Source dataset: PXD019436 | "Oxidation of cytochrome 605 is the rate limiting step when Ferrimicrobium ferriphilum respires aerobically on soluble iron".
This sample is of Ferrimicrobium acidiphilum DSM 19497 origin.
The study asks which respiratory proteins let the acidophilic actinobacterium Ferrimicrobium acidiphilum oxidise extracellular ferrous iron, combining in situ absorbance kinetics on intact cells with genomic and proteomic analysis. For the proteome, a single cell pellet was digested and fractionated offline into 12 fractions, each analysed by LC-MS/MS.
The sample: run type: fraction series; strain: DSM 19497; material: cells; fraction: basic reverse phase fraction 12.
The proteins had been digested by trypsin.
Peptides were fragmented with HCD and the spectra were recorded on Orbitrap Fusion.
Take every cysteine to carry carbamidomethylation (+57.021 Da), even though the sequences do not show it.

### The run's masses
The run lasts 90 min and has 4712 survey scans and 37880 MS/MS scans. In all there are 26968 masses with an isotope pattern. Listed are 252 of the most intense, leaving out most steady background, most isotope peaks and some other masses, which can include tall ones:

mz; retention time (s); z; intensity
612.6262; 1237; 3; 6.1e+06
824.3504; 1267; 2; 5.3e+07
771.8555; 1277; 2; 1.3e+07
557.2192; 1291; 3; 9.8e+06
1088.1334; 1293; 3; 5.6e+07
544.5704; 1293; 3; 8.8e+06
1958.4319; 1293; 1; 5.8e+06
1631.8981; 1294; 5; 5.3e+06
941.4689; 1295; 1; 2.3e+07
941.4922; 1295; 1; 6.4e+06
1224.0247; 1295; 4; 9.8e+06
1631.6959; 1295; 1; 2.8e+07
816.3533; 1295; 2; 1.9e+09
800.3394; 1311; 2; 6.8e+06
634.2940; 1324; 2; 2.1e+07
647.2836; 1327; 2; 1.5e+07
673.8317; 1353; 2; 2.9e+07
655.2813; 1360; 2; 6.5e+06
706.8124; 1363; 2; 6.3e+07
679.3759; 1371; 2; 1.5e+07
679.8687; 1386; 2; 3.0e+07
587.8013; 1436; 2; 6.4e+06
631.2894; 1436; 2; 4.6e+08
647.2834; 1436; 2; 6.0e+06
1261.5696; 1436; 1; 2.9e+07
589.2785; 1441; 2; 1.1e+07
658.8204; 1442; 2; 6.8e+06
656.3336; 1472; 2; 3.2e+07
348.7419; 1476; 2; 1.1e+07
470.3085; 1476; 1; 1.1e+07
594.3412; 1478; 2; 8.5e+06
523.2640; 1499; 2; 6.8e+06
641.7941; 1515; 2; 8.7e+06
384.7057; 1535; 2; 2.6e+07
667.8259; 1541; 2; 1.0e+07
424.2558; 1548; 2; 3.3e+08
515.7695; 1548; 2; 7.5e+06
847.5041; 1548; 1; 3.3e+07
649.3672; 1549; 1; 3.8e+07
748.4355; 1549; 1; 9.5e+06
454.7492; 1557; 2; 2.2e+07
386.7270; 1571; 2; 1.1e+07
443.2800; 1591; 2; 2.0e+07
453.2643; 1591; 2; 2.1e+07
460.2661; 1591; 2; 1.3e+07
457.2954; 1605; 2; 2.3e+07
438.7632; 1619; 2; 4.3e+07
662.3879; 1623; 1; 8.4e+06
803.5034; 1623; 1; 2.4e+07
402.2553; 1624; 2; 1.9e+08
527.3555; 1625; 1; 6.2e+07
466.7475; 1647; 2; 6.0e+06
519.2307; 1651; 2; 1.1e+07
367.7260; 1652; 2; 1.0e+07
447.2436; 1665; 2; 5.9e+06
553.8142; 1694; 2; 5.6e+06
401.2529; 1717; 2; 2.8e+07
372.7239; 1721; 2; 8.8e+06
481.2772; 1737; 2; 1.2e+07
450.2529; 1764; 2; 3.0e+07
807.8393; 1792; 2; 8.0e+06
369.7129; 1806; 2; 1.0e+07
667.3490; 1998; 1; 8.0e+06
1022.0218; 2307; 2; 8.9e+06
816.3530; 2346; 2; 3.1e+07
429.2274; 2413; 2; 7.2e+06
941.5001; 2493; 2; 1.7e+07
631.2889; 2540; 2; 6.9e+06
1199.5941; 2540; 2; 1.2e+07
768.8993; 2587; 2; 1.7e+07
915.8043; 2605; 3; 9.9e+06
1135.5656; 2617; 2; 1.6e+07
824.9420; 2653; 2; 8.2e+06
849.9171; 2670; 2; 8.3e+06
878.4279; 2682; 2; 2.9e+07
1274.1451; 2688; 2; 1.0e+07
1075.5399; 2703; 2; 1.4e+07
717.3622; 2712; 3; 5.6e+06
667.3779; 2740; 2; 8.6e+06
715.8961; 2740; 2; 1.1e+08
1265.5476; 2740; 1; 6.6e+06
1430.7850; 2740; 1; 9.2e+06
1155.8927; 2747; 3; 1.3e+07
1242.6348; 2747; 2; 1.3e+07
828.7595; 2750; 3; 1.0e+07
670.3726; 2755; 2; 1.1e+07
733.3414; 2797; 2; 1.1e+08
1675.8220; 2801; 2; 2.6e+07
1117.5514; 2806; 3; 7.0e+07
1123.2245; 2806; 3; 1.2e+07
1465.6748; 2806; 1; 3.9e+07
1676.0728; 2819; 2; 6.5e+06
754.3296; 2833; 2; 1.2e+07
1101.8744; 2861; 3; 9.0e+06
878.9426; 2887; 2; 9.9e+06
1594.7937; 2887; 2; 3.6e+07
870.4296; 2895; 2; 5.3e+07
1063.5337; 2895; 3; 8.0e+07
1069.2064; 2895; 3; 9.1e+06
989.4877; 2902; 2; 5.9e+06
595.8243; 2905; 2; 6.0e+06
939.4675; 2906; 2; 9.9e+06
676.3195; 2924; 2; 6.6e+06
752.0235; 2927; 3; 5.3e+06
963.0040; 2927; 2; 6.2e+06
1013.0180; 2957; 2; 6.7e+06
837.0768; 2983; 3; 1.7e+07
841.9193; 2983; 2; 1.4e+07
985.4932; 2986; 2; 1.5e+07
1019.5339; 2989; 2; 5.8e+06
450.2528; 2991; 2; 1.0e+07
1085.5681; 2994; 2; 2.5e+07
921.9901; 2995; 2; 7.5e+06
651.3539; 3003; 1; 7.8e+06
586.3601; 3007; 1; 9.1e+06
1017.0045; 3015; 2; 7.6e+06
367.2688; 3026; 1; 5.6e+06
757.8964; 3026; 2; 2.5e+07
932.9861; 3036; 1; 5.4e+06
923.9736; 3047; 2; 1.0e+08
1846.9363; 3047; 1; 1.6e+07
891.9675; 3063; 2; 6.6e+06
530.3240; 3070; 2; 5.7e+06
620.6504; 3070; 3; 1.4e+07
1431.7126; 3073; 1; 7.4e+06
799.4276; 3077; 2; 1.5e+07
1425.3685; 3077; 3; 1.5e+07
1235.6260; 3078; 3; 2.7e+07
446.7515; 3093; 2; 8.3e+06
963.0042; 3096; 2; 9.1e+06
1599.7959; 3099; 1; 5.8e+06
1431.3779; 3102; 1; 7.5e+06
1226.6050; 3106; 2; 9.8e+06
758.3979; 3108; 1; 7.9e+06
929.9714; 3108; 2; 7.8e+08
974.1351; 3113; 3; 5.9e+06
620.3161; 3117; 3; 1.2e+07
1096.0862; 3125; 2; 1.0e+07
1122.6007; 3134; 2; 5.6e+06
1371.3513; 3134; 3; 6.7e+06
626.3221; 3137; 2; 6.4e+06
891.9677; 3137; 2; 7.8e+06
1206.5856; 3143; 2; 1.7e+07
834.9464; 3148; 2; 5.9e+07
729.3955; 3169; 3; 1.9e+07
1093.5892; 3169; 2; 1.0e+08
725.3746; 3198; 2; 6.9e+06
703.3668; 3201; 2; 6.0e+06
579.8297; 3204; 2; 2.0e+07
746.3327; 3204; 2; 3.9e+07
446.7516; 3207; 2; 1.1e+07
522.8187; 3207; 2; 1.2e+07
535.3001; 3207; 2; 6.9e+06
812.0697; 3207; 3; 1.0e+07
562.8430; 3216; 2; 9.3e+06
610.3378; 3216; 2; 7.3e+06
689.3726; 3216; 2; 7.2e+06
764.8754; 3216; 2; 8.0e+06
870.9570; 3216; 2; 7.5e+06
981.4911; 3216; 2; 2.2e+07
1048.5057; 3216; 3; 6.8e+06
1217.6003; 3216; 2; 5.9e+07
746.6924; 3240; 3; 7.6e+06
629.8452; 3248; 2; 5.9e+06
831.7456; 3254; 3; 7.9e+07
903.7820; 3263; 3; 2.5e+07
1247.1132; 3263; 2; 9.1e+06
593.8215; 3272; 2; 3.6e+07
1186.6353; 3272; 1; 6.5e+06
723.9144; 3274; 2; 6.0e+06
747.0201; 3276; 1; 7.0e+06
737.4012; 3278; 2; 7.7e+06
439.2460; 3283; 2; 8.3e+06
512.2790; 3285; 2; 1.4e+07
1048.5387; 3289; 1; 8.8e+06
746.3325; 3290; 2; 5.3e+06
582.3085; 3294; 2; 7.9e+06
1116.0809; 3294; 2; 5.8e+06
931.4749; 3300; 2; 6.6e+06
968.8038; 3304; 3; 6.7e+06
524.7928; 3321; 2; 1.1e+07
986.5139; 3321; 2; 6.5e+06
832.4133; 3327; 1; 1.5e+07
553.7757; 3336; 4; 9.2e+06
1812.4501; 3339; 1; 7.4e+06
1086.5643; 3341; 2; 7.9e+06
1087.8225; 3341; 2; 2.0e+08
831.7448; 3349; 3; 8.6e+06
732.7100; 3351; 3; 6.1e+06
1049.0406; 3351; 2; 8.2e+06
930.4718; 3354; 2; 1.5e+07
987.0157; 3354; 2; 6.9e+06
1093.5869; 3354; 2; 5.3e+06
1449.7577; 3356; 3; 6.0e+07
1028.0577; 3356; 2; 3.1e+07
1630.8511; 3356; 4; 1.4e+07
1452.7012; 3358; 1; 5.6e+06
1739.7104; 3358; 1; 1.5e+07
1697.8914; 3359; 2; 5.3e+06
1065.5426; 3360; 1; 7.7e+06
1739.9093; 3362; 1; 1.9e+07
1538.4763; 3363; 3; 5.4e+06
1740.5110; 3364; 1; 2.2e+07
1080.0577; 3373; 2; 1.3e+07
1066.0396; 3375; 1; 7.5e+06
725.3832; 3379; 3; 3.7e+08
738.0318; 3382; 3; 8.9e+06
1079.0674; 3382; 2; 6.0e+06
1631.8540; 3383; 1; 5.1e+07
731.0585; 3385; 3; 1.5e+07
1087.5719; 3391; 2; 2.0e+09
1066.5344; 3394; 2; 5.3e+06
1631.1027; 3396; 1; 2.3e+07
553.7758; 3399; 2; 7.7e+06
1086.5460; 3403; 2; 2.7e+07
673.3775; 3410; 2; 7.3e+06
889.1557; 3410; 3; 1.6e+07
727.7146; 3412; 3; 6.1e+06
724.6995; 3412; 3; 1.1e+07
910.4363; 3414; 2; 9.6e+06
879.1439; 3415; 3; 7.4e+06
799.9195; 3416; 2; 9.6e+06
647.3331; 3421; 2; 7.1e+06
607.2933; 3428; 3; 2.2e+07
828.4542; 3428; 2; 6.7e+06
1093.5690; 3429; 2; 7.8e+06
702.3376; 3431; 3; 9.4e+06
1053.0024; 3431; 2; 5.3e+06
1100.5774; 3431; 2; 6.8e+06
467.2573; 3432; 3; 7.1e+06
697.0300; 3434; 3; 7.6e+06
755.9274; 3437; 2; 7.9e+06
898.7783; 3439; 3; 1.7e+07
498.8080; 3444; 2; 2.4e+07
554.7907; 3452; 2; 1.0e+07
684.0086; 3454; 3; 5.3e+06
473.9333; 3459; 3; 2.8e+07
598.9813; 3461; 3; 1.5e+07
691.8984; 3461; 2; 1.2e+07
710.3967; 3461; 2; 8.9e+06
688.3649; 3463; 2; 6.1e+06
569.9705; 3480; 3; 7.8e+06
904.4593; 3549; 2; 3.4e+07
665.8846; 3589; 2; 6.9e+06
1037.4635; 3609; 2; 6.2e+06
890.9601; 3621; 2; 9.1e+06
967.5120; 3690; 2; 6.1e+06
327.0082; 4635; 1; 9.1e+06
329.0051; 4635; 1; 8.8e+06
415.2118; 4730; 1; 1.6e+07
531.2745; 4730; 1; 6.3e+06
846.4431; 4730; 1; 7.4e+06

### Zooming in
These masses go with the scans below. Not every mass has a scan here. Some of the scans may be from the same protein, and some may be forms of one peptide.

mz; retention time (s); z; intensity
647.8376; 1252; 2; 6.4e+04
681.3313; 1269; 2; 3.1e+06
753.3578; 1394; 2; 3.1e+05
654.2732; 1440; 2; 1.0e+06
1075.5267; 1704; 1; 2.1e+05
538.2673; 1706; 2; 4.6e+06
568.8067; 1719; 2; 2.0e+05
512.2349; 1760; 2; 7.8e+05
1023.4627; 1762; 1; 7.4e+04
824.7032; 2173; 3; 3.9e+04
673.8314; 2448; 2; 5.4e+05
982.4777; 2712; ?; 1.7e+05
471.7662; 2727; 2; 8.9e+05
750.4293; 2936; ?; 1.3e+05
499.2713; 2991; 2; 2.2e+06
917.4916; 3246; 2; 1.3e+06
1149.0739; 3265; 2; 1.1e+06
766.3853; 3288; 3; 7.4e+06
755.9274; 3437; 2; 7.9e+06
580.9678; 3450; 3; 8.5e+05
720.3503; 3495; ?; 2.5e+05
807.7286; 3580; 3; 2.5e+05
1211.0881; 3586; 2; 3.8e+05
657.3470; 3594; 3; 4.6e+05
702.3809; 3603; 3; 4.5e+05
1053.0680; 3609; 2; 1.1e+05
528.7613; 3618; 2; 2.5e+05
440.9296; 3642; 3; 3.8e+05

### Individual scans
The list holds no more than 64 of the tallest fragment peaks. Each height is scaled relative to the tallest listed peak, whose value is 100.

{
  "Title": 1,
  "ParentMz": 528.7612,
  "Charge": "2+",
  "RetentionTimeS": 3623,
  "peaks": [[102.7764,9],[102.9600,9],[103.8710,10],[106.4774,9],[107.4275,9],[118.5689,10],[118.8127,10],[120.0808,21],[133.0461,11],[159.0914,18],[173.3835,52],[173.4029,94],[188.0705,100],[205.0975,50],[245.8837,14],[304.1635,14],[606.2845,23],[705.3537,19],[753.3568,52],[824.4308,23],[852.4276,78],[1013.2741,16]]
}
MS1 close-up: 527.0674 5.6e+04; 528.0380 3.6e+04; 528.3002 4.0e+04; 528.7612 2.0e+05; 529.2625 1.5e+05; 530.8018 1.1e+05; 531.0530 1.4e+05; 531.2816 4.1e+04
First choice: KSGEGFFVW
Est. probability: 90%
Other contenders: -
Source protein: 3-hydroxybutyryl-CoA dehydrogenase (fadB23, A0A0D8FX34)
Fragment ions: b8 = 852.43, b7 = 753.36, y1 = 205.10, a8 = 824.43, b6 = 606.28, immonium F = 120.08, immonium W = 159.09, y2 = 304.16

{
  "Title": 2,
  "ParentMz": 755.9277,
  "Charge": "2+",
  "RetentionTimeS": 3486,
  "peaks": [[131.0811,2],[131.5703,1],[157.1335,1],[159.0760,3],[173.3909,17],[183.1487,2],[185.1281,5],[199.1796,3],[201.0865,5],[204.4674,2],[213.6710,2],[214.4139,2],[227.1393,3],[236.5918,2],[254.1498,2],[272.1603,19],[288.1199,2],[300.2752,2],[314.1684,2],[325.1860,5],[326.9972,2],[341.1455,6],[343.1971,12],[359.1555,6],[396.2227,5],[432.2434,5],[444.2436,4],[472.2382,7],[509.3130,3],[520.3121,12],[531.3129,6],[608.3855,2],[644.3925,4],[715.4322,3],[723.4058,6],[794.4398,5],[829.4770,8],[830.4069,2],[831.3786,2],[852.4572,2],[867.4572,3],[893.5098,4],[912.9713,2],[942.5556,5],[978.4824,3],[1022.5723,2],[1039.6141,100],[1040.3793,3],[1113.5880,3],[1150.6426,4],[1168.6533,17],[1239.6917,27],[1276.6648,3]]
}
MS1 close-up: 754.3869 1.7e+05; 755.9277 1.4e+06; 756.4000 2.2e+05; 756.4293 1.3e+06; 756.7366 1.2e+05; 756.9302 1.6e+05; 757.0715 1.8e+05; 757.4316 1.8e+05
First choice: SAIAEPINAIVDAVK
Est. probability: 99%
Other contenders: -
Source protein: Cell shape-determining protein MreB (mreB1, A0A0D8FY42)
Fragment ions: y10 = 1039.61, y12 = 1239.69, b3 = 272.16, y11 = 1168.65, b4 = 343.20, y10++ = 520.31, y8 = 829.48, b5 = 472.24, y5 = 531.31, int AE = 201.09, y4 = 432.24, b4-H2O = 325.19, int PINA = 396.22, int AI = 185.13, y9 = 942.56, y11-H2O = 1150.64, a5 = 444.24, y6 = 644.39, b2 = 159.08, y7 = 715.43, b9 = 867.46, int IAE = 314.17, b3-H2O = 254.15, a2 = 131.08, int AI-CO = 157.13

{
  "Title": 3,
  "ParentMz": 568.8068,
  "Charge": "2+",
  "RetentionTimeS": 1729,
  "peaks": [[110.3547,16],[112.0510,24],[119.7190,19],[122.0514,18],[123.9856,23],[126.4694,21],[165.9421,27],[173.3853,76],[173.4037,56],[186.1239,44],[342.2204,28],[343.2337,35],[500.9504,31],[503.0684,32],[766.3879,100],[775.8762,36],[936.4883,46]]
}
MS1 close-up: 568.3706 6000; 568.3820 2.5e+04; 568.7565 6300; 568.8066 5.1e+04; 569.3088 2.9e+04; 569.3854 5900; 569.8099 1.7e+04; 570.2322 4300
First choice: LSGLSFGAAGTR
Est. probability: 60%
Other contenders: -
Source protein: Phosphoribosylamine--glycine ligase (purD, A0A0D8FVE0), if the peptide is right
Fragment ions: y8 = 766.39, y10 = 936.49

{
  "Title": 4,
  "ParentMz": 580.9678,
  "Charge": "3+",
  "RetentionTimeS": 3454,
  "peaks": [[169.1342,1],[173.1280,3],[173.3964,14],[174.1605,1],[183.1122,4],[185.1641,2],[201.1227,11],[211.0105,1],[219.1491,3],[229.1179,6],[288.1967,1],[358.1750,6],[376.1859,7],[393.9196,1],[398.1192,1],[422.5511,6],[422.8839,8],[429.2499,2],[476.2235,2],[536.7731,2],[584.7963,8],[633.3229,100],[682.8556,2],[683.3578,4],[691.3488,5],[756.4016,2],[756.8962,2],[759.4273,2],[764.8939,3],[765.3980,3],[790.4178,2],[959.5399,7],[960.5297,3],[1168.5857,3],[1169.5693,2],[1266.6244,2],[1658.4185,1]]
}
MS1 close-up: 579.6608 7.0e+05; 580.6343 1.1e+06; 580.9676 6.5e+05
First choice: not identified

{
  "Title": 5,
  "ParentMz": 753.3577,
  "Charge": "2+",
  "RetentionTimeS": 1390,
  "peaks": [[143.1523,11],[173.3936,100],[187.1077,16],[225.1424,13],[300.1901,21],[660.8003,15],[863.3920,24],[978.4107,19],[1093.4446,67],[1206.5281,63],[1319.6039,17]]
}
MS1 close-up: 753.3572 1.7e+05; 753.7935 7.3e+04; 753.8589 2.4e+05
First choice: SVILDDSQETRDQ
Est. probability: 90%
Other contenders: -
Source protein: Phosphoenolpyruvate carboxykinase [GTP] (pckG, A0A0D8FW99)
Fragment ions: y9 = 1093.44, y10 = 1206.53, y7 = 863.39, b3 = 300.19, y8 = 978.41, y11 = 1319.60, b2 = 187.11

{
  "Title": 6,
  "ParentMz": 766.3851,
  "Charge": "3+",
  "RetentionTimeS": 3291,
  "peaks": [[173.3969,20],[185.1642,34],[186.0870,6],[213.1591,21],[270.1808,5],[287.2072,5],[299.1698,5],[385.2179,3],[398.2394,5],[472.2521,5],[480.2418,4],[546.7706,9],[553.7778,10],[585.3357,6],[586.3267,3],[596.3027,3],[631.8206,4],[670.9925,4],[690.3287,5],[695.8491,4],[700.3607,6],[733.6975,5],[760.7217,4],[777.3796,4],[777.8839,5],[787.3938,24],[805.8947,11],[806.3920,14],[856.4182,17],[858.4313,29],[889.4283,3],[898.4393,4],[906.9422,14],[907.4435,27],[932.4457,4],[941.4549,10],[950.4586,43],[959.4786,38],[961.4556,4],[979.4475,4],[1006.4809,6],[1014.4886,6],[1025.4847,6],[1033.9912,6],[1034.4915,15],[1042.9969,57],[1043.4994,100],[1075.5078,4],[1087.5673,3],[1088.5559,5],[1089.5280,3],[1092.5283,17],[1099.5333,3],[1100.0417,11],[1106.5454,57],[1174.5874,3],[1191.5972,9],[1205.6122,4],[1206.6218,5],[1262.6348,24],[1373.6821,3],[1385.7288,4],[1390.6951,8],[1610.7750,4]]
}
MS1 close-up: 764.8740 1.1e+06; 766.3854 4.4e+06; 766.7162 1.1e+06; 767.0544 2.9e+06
First choice: VLGQSTTGYQGVFTASDLSTHK
Est. probability: 99%
Other contenders: -
Source protein: Lipoprotein (FEAC_11280, A0A0D8FV87)
Fragment ions: y20++ M+1 = 1043.50, y10 = 1106.55, y20++ = 1043.00, y18++ = 950.46, y9 = 959.48, a2 = 185.16, y8 = 858.43, b9 = 907.44, y12 = 1262.63, y7 = 787.39, b2 = 213.16, y16++ = 856.42, b11 = 1092.53, y20-NH3++ = 1034.49, y17++ = 906.94, y15++ M+1 = 806.39, y15++ = 805.89, y10++ = 553.78, b12 = 1191.60, y13 = 1390.70, y20-H2O++ = 1033.99, y6 = 700.36, y5 = 585.34, int GQ = 186.09, y19++ = 1014.49, b4 = 398.24, y14++ M+1 = 777.88, b3 = 270.18, y11 M+1 = 1206.62, int LGQ = 299.17, y4 = 472.25, b11-NH3 = 1075.51, y11 = 1205.61, y12++ = 631.82, y13++ = 695.85, y9++ = 480.24, y15 = 1610.78, y14++ = 777.38, y13-NH3 = 1373.68, y3 = 385.22, y21++ = 1099.53, y10-NH3 = 1089.53

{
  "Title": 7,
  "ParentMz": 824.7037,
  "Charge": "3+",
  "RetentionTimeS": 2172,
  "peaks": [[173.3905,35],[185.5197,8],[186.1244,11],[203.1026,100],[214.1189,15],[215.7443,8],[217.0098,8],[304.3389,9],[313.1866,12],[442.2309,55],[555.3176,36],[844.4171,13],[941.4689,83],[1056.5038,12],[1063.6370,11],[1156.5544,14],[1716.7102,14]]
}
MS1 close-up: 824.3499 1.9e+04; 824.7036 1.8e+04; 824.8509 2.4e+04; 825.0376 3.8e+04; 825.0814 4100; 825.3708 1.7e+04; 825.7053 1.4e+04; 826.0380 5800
First choice: unassigned

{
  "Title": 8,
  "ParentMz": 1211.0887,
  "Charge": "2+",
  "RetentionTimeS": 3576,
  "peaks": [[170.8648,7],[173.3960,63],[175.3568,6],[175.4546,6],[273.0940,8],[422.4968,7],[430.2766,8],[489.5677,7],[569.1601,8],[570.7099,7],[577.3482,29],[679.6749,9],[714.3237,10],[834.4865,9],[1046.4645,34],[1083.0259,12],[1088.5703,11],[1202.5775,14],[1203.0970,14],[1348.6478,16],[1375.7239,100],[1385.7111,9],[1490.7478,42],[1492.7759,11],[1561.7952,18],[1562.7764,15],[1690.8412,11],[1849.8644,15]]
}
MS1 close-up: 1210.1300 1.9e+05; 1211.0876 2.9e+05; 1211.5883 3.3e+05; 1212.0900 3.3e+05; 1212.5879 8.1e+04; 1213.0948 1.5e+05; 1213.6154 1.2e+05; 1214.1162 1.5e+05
First choice: GTVGGSLCQADPSEDLSAVFAALR
Est. probability: 90%
Other contenders: -
Source protein: Carbon monoxide dehydrogenase medium chain (cutM2, A0A0D8FV11)
Fragment ions: y13 = 1375.72, y14 = 1490.75, b11 = 1046.46, y5 = 577.35, y15 = 1561.80, y17 = 1849.86, precursor-NH3++ = 1202.58, b8-H2O = 714.32, y8 = 834.49, y4 = 430.28

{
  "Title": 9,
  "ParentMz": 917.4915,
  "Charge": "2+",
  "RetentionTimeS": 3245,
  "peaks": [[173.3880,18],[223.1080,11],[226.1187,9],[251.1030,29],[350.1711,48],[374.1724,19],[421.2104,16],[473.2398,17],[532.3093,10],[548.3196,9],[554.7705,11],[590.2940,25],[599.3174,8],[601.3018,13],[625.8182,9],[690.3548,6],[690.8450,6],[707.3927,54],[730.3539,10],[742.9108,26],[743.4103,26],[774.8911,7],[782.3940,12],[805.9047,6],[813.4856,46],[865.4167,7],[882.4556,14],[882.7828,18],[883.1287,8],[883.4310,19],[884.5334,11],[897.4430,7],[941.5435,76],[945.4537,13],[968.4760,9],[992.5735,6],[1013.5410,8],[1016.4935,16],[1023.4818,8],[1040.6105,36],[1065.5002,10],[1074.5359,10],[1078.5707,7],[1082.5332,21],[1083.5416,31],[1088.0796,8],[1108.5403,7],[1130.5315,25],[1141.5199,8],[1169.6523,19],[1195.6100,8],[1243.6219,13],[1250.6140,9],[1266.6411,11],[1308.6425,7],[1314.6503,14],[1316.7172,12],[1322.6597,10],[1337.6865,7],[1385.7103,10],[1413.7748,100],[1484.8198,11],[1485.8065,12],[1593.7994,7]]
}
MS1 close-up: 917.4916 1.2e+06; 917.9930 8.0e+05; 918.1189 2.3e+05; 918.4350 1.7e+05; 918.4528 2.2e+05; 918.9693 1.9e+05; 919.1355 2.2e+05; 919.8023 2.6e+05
First choice: SYVAPFEVGAPIASAGIGK
Est. probability: 99%
Other contenders: -
Source protein: Putative NADP-dependent oxidoreductase YfmJ (yfmJ, A0A0D8FYT8)
Fragment ions: y15 = 1413.77, y11 = 941.54, y15++ = 707.39, b3 = 350.17, y9 = 813.49, y12 = 1040.61, b2 = 251.10, y16++ M+1 = 743.41, y16++ = 742.91, y13 = 1169.65, int PFE = 374.17, int PFEV = 473.24, b4 = 421.21, int PFEVGA = 601.30, y14 = 1316.72, y16 = 1484.82, a2 = 223.11, y6 = 532.31, int GAP = 226.12

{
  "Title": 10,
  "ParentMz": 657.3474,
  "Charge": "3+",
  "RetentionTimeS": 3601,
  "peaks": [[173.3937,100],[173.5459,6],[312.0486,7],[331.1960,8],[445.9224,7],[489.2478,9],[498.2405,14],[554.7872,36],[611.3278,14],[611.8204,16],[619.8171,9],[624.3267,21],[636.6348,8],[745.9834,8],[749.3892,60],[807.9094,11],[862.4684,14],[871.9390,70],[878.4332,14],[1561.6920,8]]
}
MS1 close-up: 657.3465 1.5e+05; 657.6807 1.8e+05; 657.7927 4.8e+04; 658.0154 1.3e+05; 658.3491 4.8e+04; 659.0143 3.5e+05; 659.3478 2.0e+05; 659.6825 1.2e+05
First choice: VKEEDGISHLIPSSMLSK
Est. probability: 60%
Other contenders: -
Source protein: DNA topoisomerase (ATP-hydrolyzing) (gyrA, A0A0D8FTI6), if the peptide is right
Fragment ions: y16++ = 871.94, y7 = 749.39, b10++ = 554.79, y17+++ = 624.33, y8 = 862.47, b9++ = 498.24, b11++ = 611.33

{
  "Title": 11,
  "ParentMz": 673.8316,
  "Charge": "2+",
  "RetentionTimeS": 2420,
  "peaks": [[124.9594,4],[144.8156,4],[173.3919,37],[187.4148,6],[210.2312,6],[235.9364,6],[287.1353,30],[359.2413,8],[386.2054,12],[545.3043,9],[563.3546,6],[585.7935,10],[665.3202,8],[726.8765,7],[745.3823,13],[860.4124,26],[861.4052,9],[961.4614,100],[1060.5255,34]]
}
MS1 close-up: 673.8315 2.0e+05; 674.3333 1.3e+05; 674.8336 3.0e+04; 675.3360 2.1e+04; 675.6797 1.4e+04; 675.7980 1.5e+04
First choice: TGQVTDAEADAIR
Est. probability: 99%
Other contenders: -
Source protein: Uncharacterized protein (FEAC_07730, A0A0D8FWN4)
Fragment ions: y9 = 961.46, y10 = 1060.53, b3 = 287.14, y8 = 860.41, y7 = 745.38, b4 = 386.21, y11-H2O++ = 585.79, y5 = 545.30, precursor-NH3++ = 665.32, y3 = 359.24

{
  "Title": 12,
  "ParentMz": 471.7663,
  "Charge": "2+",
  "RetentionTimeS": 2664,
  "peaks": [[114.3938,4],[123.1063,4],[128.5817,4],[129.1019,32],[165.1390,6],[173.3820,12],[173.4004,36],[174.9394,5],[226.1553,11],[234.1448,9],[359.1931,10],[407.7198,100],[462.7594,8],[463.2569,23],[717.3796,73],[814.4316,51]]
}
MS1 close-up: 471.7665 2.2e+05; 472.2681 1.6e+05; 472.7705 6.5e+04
First choice: KPPASEVSK
Est. probability: 90%
Other contenders: -
Source protein: Lipoprotein (FEAC_11280, A0A0D8FV87)
Fragment ions: y8++ = 407.72, y7 = 717.38, y8 = 814.43, y1-H2O = 129.10, precursor-NH3++ = 463.26, b2 = 226.16, y7++ = 359.19, y2 = 234.14, precursor-H2O++ = 462.76

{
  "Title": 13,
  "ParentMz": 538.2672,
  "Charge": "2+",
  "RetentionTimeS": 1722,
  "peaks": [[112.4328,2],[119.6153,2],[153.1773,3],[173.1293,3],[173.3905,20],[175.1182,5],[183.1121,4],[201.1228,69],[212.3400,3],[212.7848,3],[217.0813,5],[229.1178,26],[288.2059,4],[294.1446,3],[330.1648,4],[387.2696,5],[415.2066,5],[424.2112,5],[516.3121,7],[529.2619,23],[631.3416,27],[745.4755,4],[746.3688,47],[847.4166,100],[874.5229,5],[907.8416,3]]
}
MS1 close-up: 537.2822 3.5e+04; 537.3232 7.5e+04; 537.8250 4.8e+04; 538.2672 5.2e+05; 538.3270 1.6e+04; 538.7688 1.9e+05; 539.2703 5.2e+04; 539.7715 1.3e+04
First choice: DLTDDEVLR
Est. probability: 99%
Other contenders: -
Source protein: Small ribosomal subunit protein uS13 (rpsM, A0A0D8FWZ7)
Fragment ions: y7 = 847.42, a2 = 201.12, y6 = 746.37, y5 = 631.34, b2 = 229.12, precursor-H2O++ = 529.26, y4 = 516.31, y3 = 387.27, int TD = 217.08, y7++ = 424.21, y1 = 175.12, y7-H2O++ = 415.21, y2 = 288.21, b3 = 330.16

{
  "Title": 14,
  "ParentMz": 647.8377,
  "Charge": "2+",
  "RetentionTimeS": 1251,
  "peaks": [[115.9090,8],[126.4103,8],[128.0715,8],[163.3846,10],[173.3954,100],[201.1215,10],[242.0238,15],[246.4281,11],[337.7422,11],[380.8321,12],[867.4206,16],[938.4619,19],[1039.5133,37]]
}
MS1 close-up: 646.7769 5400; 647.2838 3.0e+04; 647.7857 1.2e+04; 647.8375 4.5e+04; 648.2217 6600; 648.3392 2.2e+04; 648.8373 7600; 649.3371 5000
First choice: GVVTATNTMTATK
Est. probability: 90%
Other contenders: -
Source protein: DUF5666 domain-containing protein (FEAC_11710, A0A0D8FUU3)
Fragment ions: y10 = 1039.51, y9 = 938.46, y8 = 867.42

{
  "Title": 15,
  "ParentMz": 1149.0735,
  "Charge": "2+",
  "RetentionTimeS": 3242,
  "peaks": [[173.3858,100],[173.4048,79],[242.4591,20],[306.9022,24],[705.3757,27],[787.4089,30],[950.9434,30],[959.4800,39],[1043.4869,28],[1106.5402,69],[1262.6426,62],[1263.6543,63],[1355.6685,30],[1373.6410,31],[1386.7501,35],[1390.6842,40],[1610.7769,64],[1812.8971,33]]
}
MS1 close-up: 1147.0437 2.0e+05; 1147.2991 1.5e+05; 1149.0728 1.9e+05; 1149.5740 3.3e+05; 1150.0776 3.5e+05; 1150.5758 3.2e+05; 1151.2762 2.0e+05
The same neutral mass as scan 6, at another charge. The peaks in common include scan 6's y7, y9, y10, y12, y13 and y15.
First choice: VLGQSTTGYQGVFTASDLSTHK
Est. probability: 90%
Other contenders: -
Source protein: Lipoprotein (FEAC_11280, A0A0D8FV87)
Fragment ions: y10 = 1106.54, y15 = 1610.78, y12 M+1 = 1263.65, y12 = 1262.64, y13 = 1390.68, y9 = 959.48, y17 = 1812.90, y7 = 787.41

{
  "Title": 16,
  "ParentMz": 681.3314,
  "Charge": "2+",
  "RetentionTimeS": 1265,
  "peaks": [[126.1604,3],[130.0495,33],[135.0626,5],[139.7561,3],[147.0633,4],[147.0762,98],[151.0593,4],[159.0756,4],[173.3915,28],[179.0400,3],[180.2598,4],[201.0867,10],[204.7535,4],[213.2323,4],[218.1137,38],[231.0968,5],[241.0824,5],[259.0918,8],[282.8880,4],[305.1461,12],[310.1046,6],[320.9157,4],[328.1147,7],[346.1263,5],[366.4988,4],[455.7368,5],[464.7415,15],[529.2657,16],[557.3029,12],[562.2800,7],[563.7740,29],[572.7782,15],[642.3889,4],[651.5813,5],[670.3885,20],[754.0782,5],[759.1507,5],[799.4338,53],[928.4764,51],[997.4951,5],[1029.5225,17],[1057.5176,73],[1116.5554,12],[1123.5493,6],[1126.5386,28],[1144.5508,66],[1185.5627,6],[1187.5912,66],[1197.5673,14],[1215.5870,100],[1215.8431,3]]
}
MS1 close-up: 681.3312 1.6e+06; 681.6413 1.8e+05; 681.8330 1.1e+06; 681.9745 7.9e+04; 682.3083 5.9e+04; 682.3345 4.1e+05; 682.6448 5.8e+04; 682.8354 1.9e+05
First choice: LGRTELEEESAQ
Est. probability: 99%
Other contenders: -
Source protein: DNA topoisomerase (ATP-hydrolyzing) (gyrA, A0A0D8FTI6)
Fragment ions: b11 = 1215.59, y1 = 147.08, b9 = 1057.52, b10 = 1144.55, a11 = 1187.59, b7 = 799.43, b8 = 928.48, y2 = 218.11, y1-NH3 = 130.05, b10-H2O++ = 563.77, b10-H2O = 1126.54, b6 = 670.39, a9 = 1029.52, b9++ = 529.27, b8++ = 464.74, b10++ = 572.78, b11-H2O = 1197.57, b5 = 557.30, y3 = 305.15, a10 = 1116.56, y2-NH3 = 201.09, int EE = 259.09, int EES-H2O = 328.11, int EES = 346.13, int TE = 231.10, int EE-H2O = 241.08, b8-H2O++ = 455.74, int SA = 159.08

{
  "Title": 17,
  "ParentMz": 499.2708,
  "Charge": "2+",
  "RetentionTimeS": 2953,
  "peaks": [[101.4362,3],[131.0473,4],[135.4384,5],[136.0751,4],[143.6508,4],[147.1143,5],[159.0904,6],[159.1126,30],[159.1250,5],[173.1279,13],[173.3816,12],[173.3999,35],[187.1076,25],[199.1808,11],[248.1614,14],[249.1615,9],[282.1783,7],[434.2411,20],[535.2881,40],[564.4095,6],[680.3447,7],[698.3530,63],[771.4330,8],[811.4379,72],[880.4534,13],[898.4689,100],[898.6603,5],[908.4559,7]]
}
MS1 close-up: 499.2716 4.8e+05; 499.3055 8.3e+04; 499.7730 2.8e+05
First choice: VSLYTWTK
Est. probability: 99%
Other contenders: -
Source protein: Tetrathionate reductase subunit B (ttrB, A0A0D8FY86)
Fragment ions: y7 = 898.47, y6 = 811.44, y5 = 698.35, y4 = 535.29, a2 = 159.11, b2 = 187.11, y3 = 434.24, y2 = 248.16, y7-H2O = 880.45, y5-H2O = 680.34, immonium W = 159.09, y1 = 147.11, immonium Y = 136.08

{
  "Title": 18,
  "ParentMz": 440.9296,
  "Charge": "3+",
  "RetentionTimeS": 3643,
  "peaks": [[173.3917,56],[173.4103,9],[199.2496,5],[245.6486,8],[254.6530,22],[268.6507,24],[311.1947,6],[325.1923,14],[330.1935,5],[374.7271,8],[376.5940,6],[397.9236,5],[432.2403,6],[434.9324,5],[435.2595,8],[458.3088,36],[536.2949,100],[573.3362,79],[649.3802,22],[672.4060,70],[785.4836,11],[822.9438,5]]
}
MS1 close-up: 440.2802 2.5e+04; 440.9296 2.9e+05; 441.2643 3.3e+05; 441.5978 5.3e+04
First choice: ERLHIVDGLLR
Est. probability: 90%
Other contenders: -
Source protein: DNA topoisomerase (ATP-hydrolyzing) (gyrA, A0A0D8FTI6)
Fragment ions: b4 = 536.29, y5 = 573.34, y6 = 672.41, y4 = 458.31, b4++ = 268.65, b5 = 649.38, b5++ = 325.19, y7 = 785.48, b6++ = 374.73, b7++ = 432.24

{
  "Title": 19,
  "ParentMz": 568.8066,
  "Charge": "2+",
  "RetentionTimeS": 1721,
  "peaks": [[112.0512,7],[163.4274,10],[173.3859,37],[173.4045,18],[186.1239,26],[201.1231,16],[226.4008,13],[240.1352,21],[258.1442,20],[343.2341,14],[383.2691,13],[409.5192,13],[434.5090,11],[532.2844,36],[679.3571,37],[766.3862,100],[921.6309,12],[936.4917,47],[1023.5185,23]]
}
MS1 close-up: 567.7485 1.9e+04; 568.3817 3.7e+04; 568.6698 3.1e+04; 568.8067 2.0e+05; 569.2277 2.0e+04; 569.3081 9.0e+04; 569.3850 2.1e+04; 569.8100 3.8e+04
First choice: LSGLSFGAAGTR
Est. probability: 99%
Other contenders: -
Source protein: Phosphoribosylamine--glycine ligase (purD, A0A0D8FVE0)
Fragment ions: y8 = 766.39, y10 = 936.49, y7 = 679.36, y6 = 532.28, y11 = 1023.52, b3-H2O = 240.14, b3 = 258.14, b2 = 201.12

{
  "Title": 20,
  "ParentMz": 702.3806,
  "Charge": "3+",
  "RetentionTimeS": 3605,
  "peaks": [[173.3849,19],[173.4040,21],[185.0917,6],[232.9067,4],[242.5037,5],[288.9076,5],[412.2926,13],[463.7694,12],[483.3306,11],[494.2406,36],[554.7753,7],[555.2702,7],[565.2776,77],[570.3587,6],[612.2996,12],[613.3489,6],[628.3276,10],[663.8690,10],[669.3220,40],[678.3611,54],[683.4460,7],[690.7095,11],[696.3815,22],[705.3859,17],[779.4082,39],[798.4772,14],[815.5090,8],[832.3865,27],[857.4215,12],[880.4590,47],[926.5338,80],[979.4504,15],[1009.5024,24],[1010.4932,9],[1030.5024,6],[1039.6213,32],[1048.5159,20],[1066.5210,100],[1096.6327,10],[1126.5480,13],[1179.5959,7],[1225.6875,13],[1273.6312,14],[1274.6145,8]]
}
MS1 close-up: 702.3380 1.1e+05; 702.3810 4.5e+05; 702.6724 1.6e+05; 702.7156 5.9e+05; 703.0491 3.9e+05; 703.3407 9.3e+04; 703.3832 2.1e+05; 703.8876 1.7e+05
First choice: KAVIASLDQIGETTLASTMR
Est. probability: 99%
Other contenders: -
Source protein: Protease synthase and sporulation protein PAI 2 (paiB, A0A0D8FRE6)
Fragment ions: y10 = 1066.52, b9 = 926.53, y5 = 565.28, y6 = 678.36, y8 = 880.46, y7 = 779.41, y4 = 494.24, b10 = 1039.62, y9 = 1009.50, precursor-H2O+++ = 696.38, y10-H2O = 1048.52, b14-H2O++ = 705.39, b8 = 798.48, b12 = 1225.69, b4 = 412.29, b9++ = 463.77, b5 = 483.33, b13++ = 663.87, b11 = 1096.63, y11 = 1179.60, b7 = 683.45, b6 = 570.36, b12++ = 613.35

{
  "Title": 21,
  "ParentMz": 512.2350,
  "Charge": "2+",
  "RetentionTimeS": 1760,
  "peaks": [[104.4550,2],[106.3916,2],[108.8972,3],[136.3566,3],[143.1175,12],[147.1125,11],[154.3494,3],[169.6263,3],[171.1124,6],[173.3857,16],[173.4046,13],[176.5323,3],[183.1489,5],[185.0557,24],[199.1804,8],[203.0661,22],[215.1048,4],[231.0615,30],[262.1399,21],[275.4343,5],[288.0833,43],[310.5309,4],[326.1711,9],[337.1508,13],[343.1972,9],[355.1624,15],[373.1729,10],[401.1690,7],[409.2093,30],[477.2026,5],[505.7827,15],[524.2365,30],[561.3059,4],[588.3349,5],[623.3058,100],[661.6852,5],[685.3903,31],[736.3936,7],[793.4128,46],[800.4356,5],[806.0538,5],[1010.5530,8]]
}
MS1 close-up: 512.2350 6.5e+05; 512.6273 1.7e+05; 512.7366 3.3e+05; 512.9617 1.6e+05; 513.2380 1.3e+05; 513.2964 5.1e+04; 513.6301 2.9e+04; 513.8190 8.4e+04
First choice: DDGIVDFDK
Est. probability: 99%
Other contenders: -
Source protein: Tetrathionate reductase subunit B (ttrB, A0A0D8FY86)
Fragment ions: y5 = 623.31, y7 = 793.41, b3 = 288.08, b2 = 231.06, y4 = 524.24, y3 = 409.21, a2 = 203.07, y2 = 262.14, int GI-CO = 143.12, y1 = 147.11, a4 = 373.17, y6 = 736.39, b4 = 401.17, int GI = 171.11, int VDFD = 477.20, int VD = 215.10

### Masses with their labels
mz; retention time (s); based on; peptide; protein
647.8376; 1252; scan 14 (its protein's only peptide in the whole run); GVVTATNTMTATK; DUF5666 domain-containing protein (A0A0D8FUU3) (rests on one peptide)
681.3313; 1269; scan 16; LGRTELEEESAQ; gyrA
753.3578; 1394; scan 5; SVILDDSQETRDQ; pckG
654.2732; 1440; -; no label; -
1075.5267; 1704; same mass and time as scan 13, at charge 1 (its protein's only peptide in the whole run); DLTDDEVLR; rpsM (rests on one peptide)
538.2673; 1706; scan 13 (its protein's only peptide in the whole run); DLTDDEVLR; rpsM (rests on one peptide)
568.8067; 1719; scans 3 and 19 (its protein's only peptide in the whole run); LSGLSFGAAGTR; purD (rests on one peptide)
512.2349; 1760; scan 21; DDGIVDFDK; ttrB
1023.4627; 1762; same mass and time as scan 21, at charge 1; DDGIVDFDK; ttrB
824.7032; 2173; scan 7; no label; -
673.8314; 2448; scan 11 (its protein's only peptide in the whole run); TGQVTDAEADAIR; Uncharacterized protein (A0A0D8FWN4) (rests on one peptide)
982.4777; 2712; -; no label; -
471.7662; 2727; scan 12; KPPASEVSK; Lipoprotein (A0A0D8FV87)
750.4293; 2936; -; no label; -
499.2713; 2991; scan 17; VSLYTWTK; ttrB
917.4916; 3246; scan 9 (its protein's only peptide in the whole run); SYVAPFEVGAPIASAGIGK; yfmJ (rests on one peptide)
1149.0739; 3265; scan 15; VLGQSTTGYQGVFTASDLSTHK; Lipoprotein (A0A0D8FV87)
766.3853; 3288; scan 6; VLGQSTTGYQGVFTASDLSTHK; Lipoprotein (A0A0D8FV87)
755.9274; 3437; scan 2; SAIAEPINAIVDAVK; mreB1
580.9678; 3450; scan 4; no label; -
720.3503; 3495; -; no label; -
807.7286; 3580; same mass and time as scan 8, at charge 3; GTVGGSLCQADPSEDLSAVFAALR; cutM2
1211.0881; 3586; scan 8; GTVGGSLCQADPSEDLSAVFAALR; cutM2
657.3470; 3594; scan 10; VKEEDGISHLIPSSMLSK (uncertain); gyrA, if the peptide is right
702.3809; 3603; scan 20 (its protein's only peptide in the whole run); KAVIASLDQIGETTLASTMR; paiB (rests on one peptide)
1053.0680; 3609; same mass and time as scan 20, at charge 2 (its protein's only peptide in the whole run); KAVIASLDQIGETTLASTMR; paiB (rests on one peptide)
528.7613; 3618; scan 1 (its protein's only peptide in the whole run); KSGEGFFVW; fadB23 (rests on one peptide)
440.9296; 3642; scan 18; ERLHIVDGLLR; gyrA

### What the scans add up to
- Scans 6, 12 and 15: 2 peptides of Lipoprotein (FEAC_11280, A0A0D8FV87). These scans cover residues 139-160 and 224-232 of its 236 residues.
- Scans 16 and 18: 2 peptides of DNA topoisomerase (ATP-hydrolyzing) (gyrA, A0A0D8FTI6). These scans cover residues 379-389 and 440-451 of its 820 residues. Scan 10 may belong here too.
- Scans 17 and 21: 2 peptides of Tetrathionate reductase subunit B (ttrB, A0A0D8FY86). These scans cover residues 87-95 and 251-258 of its 511 residues.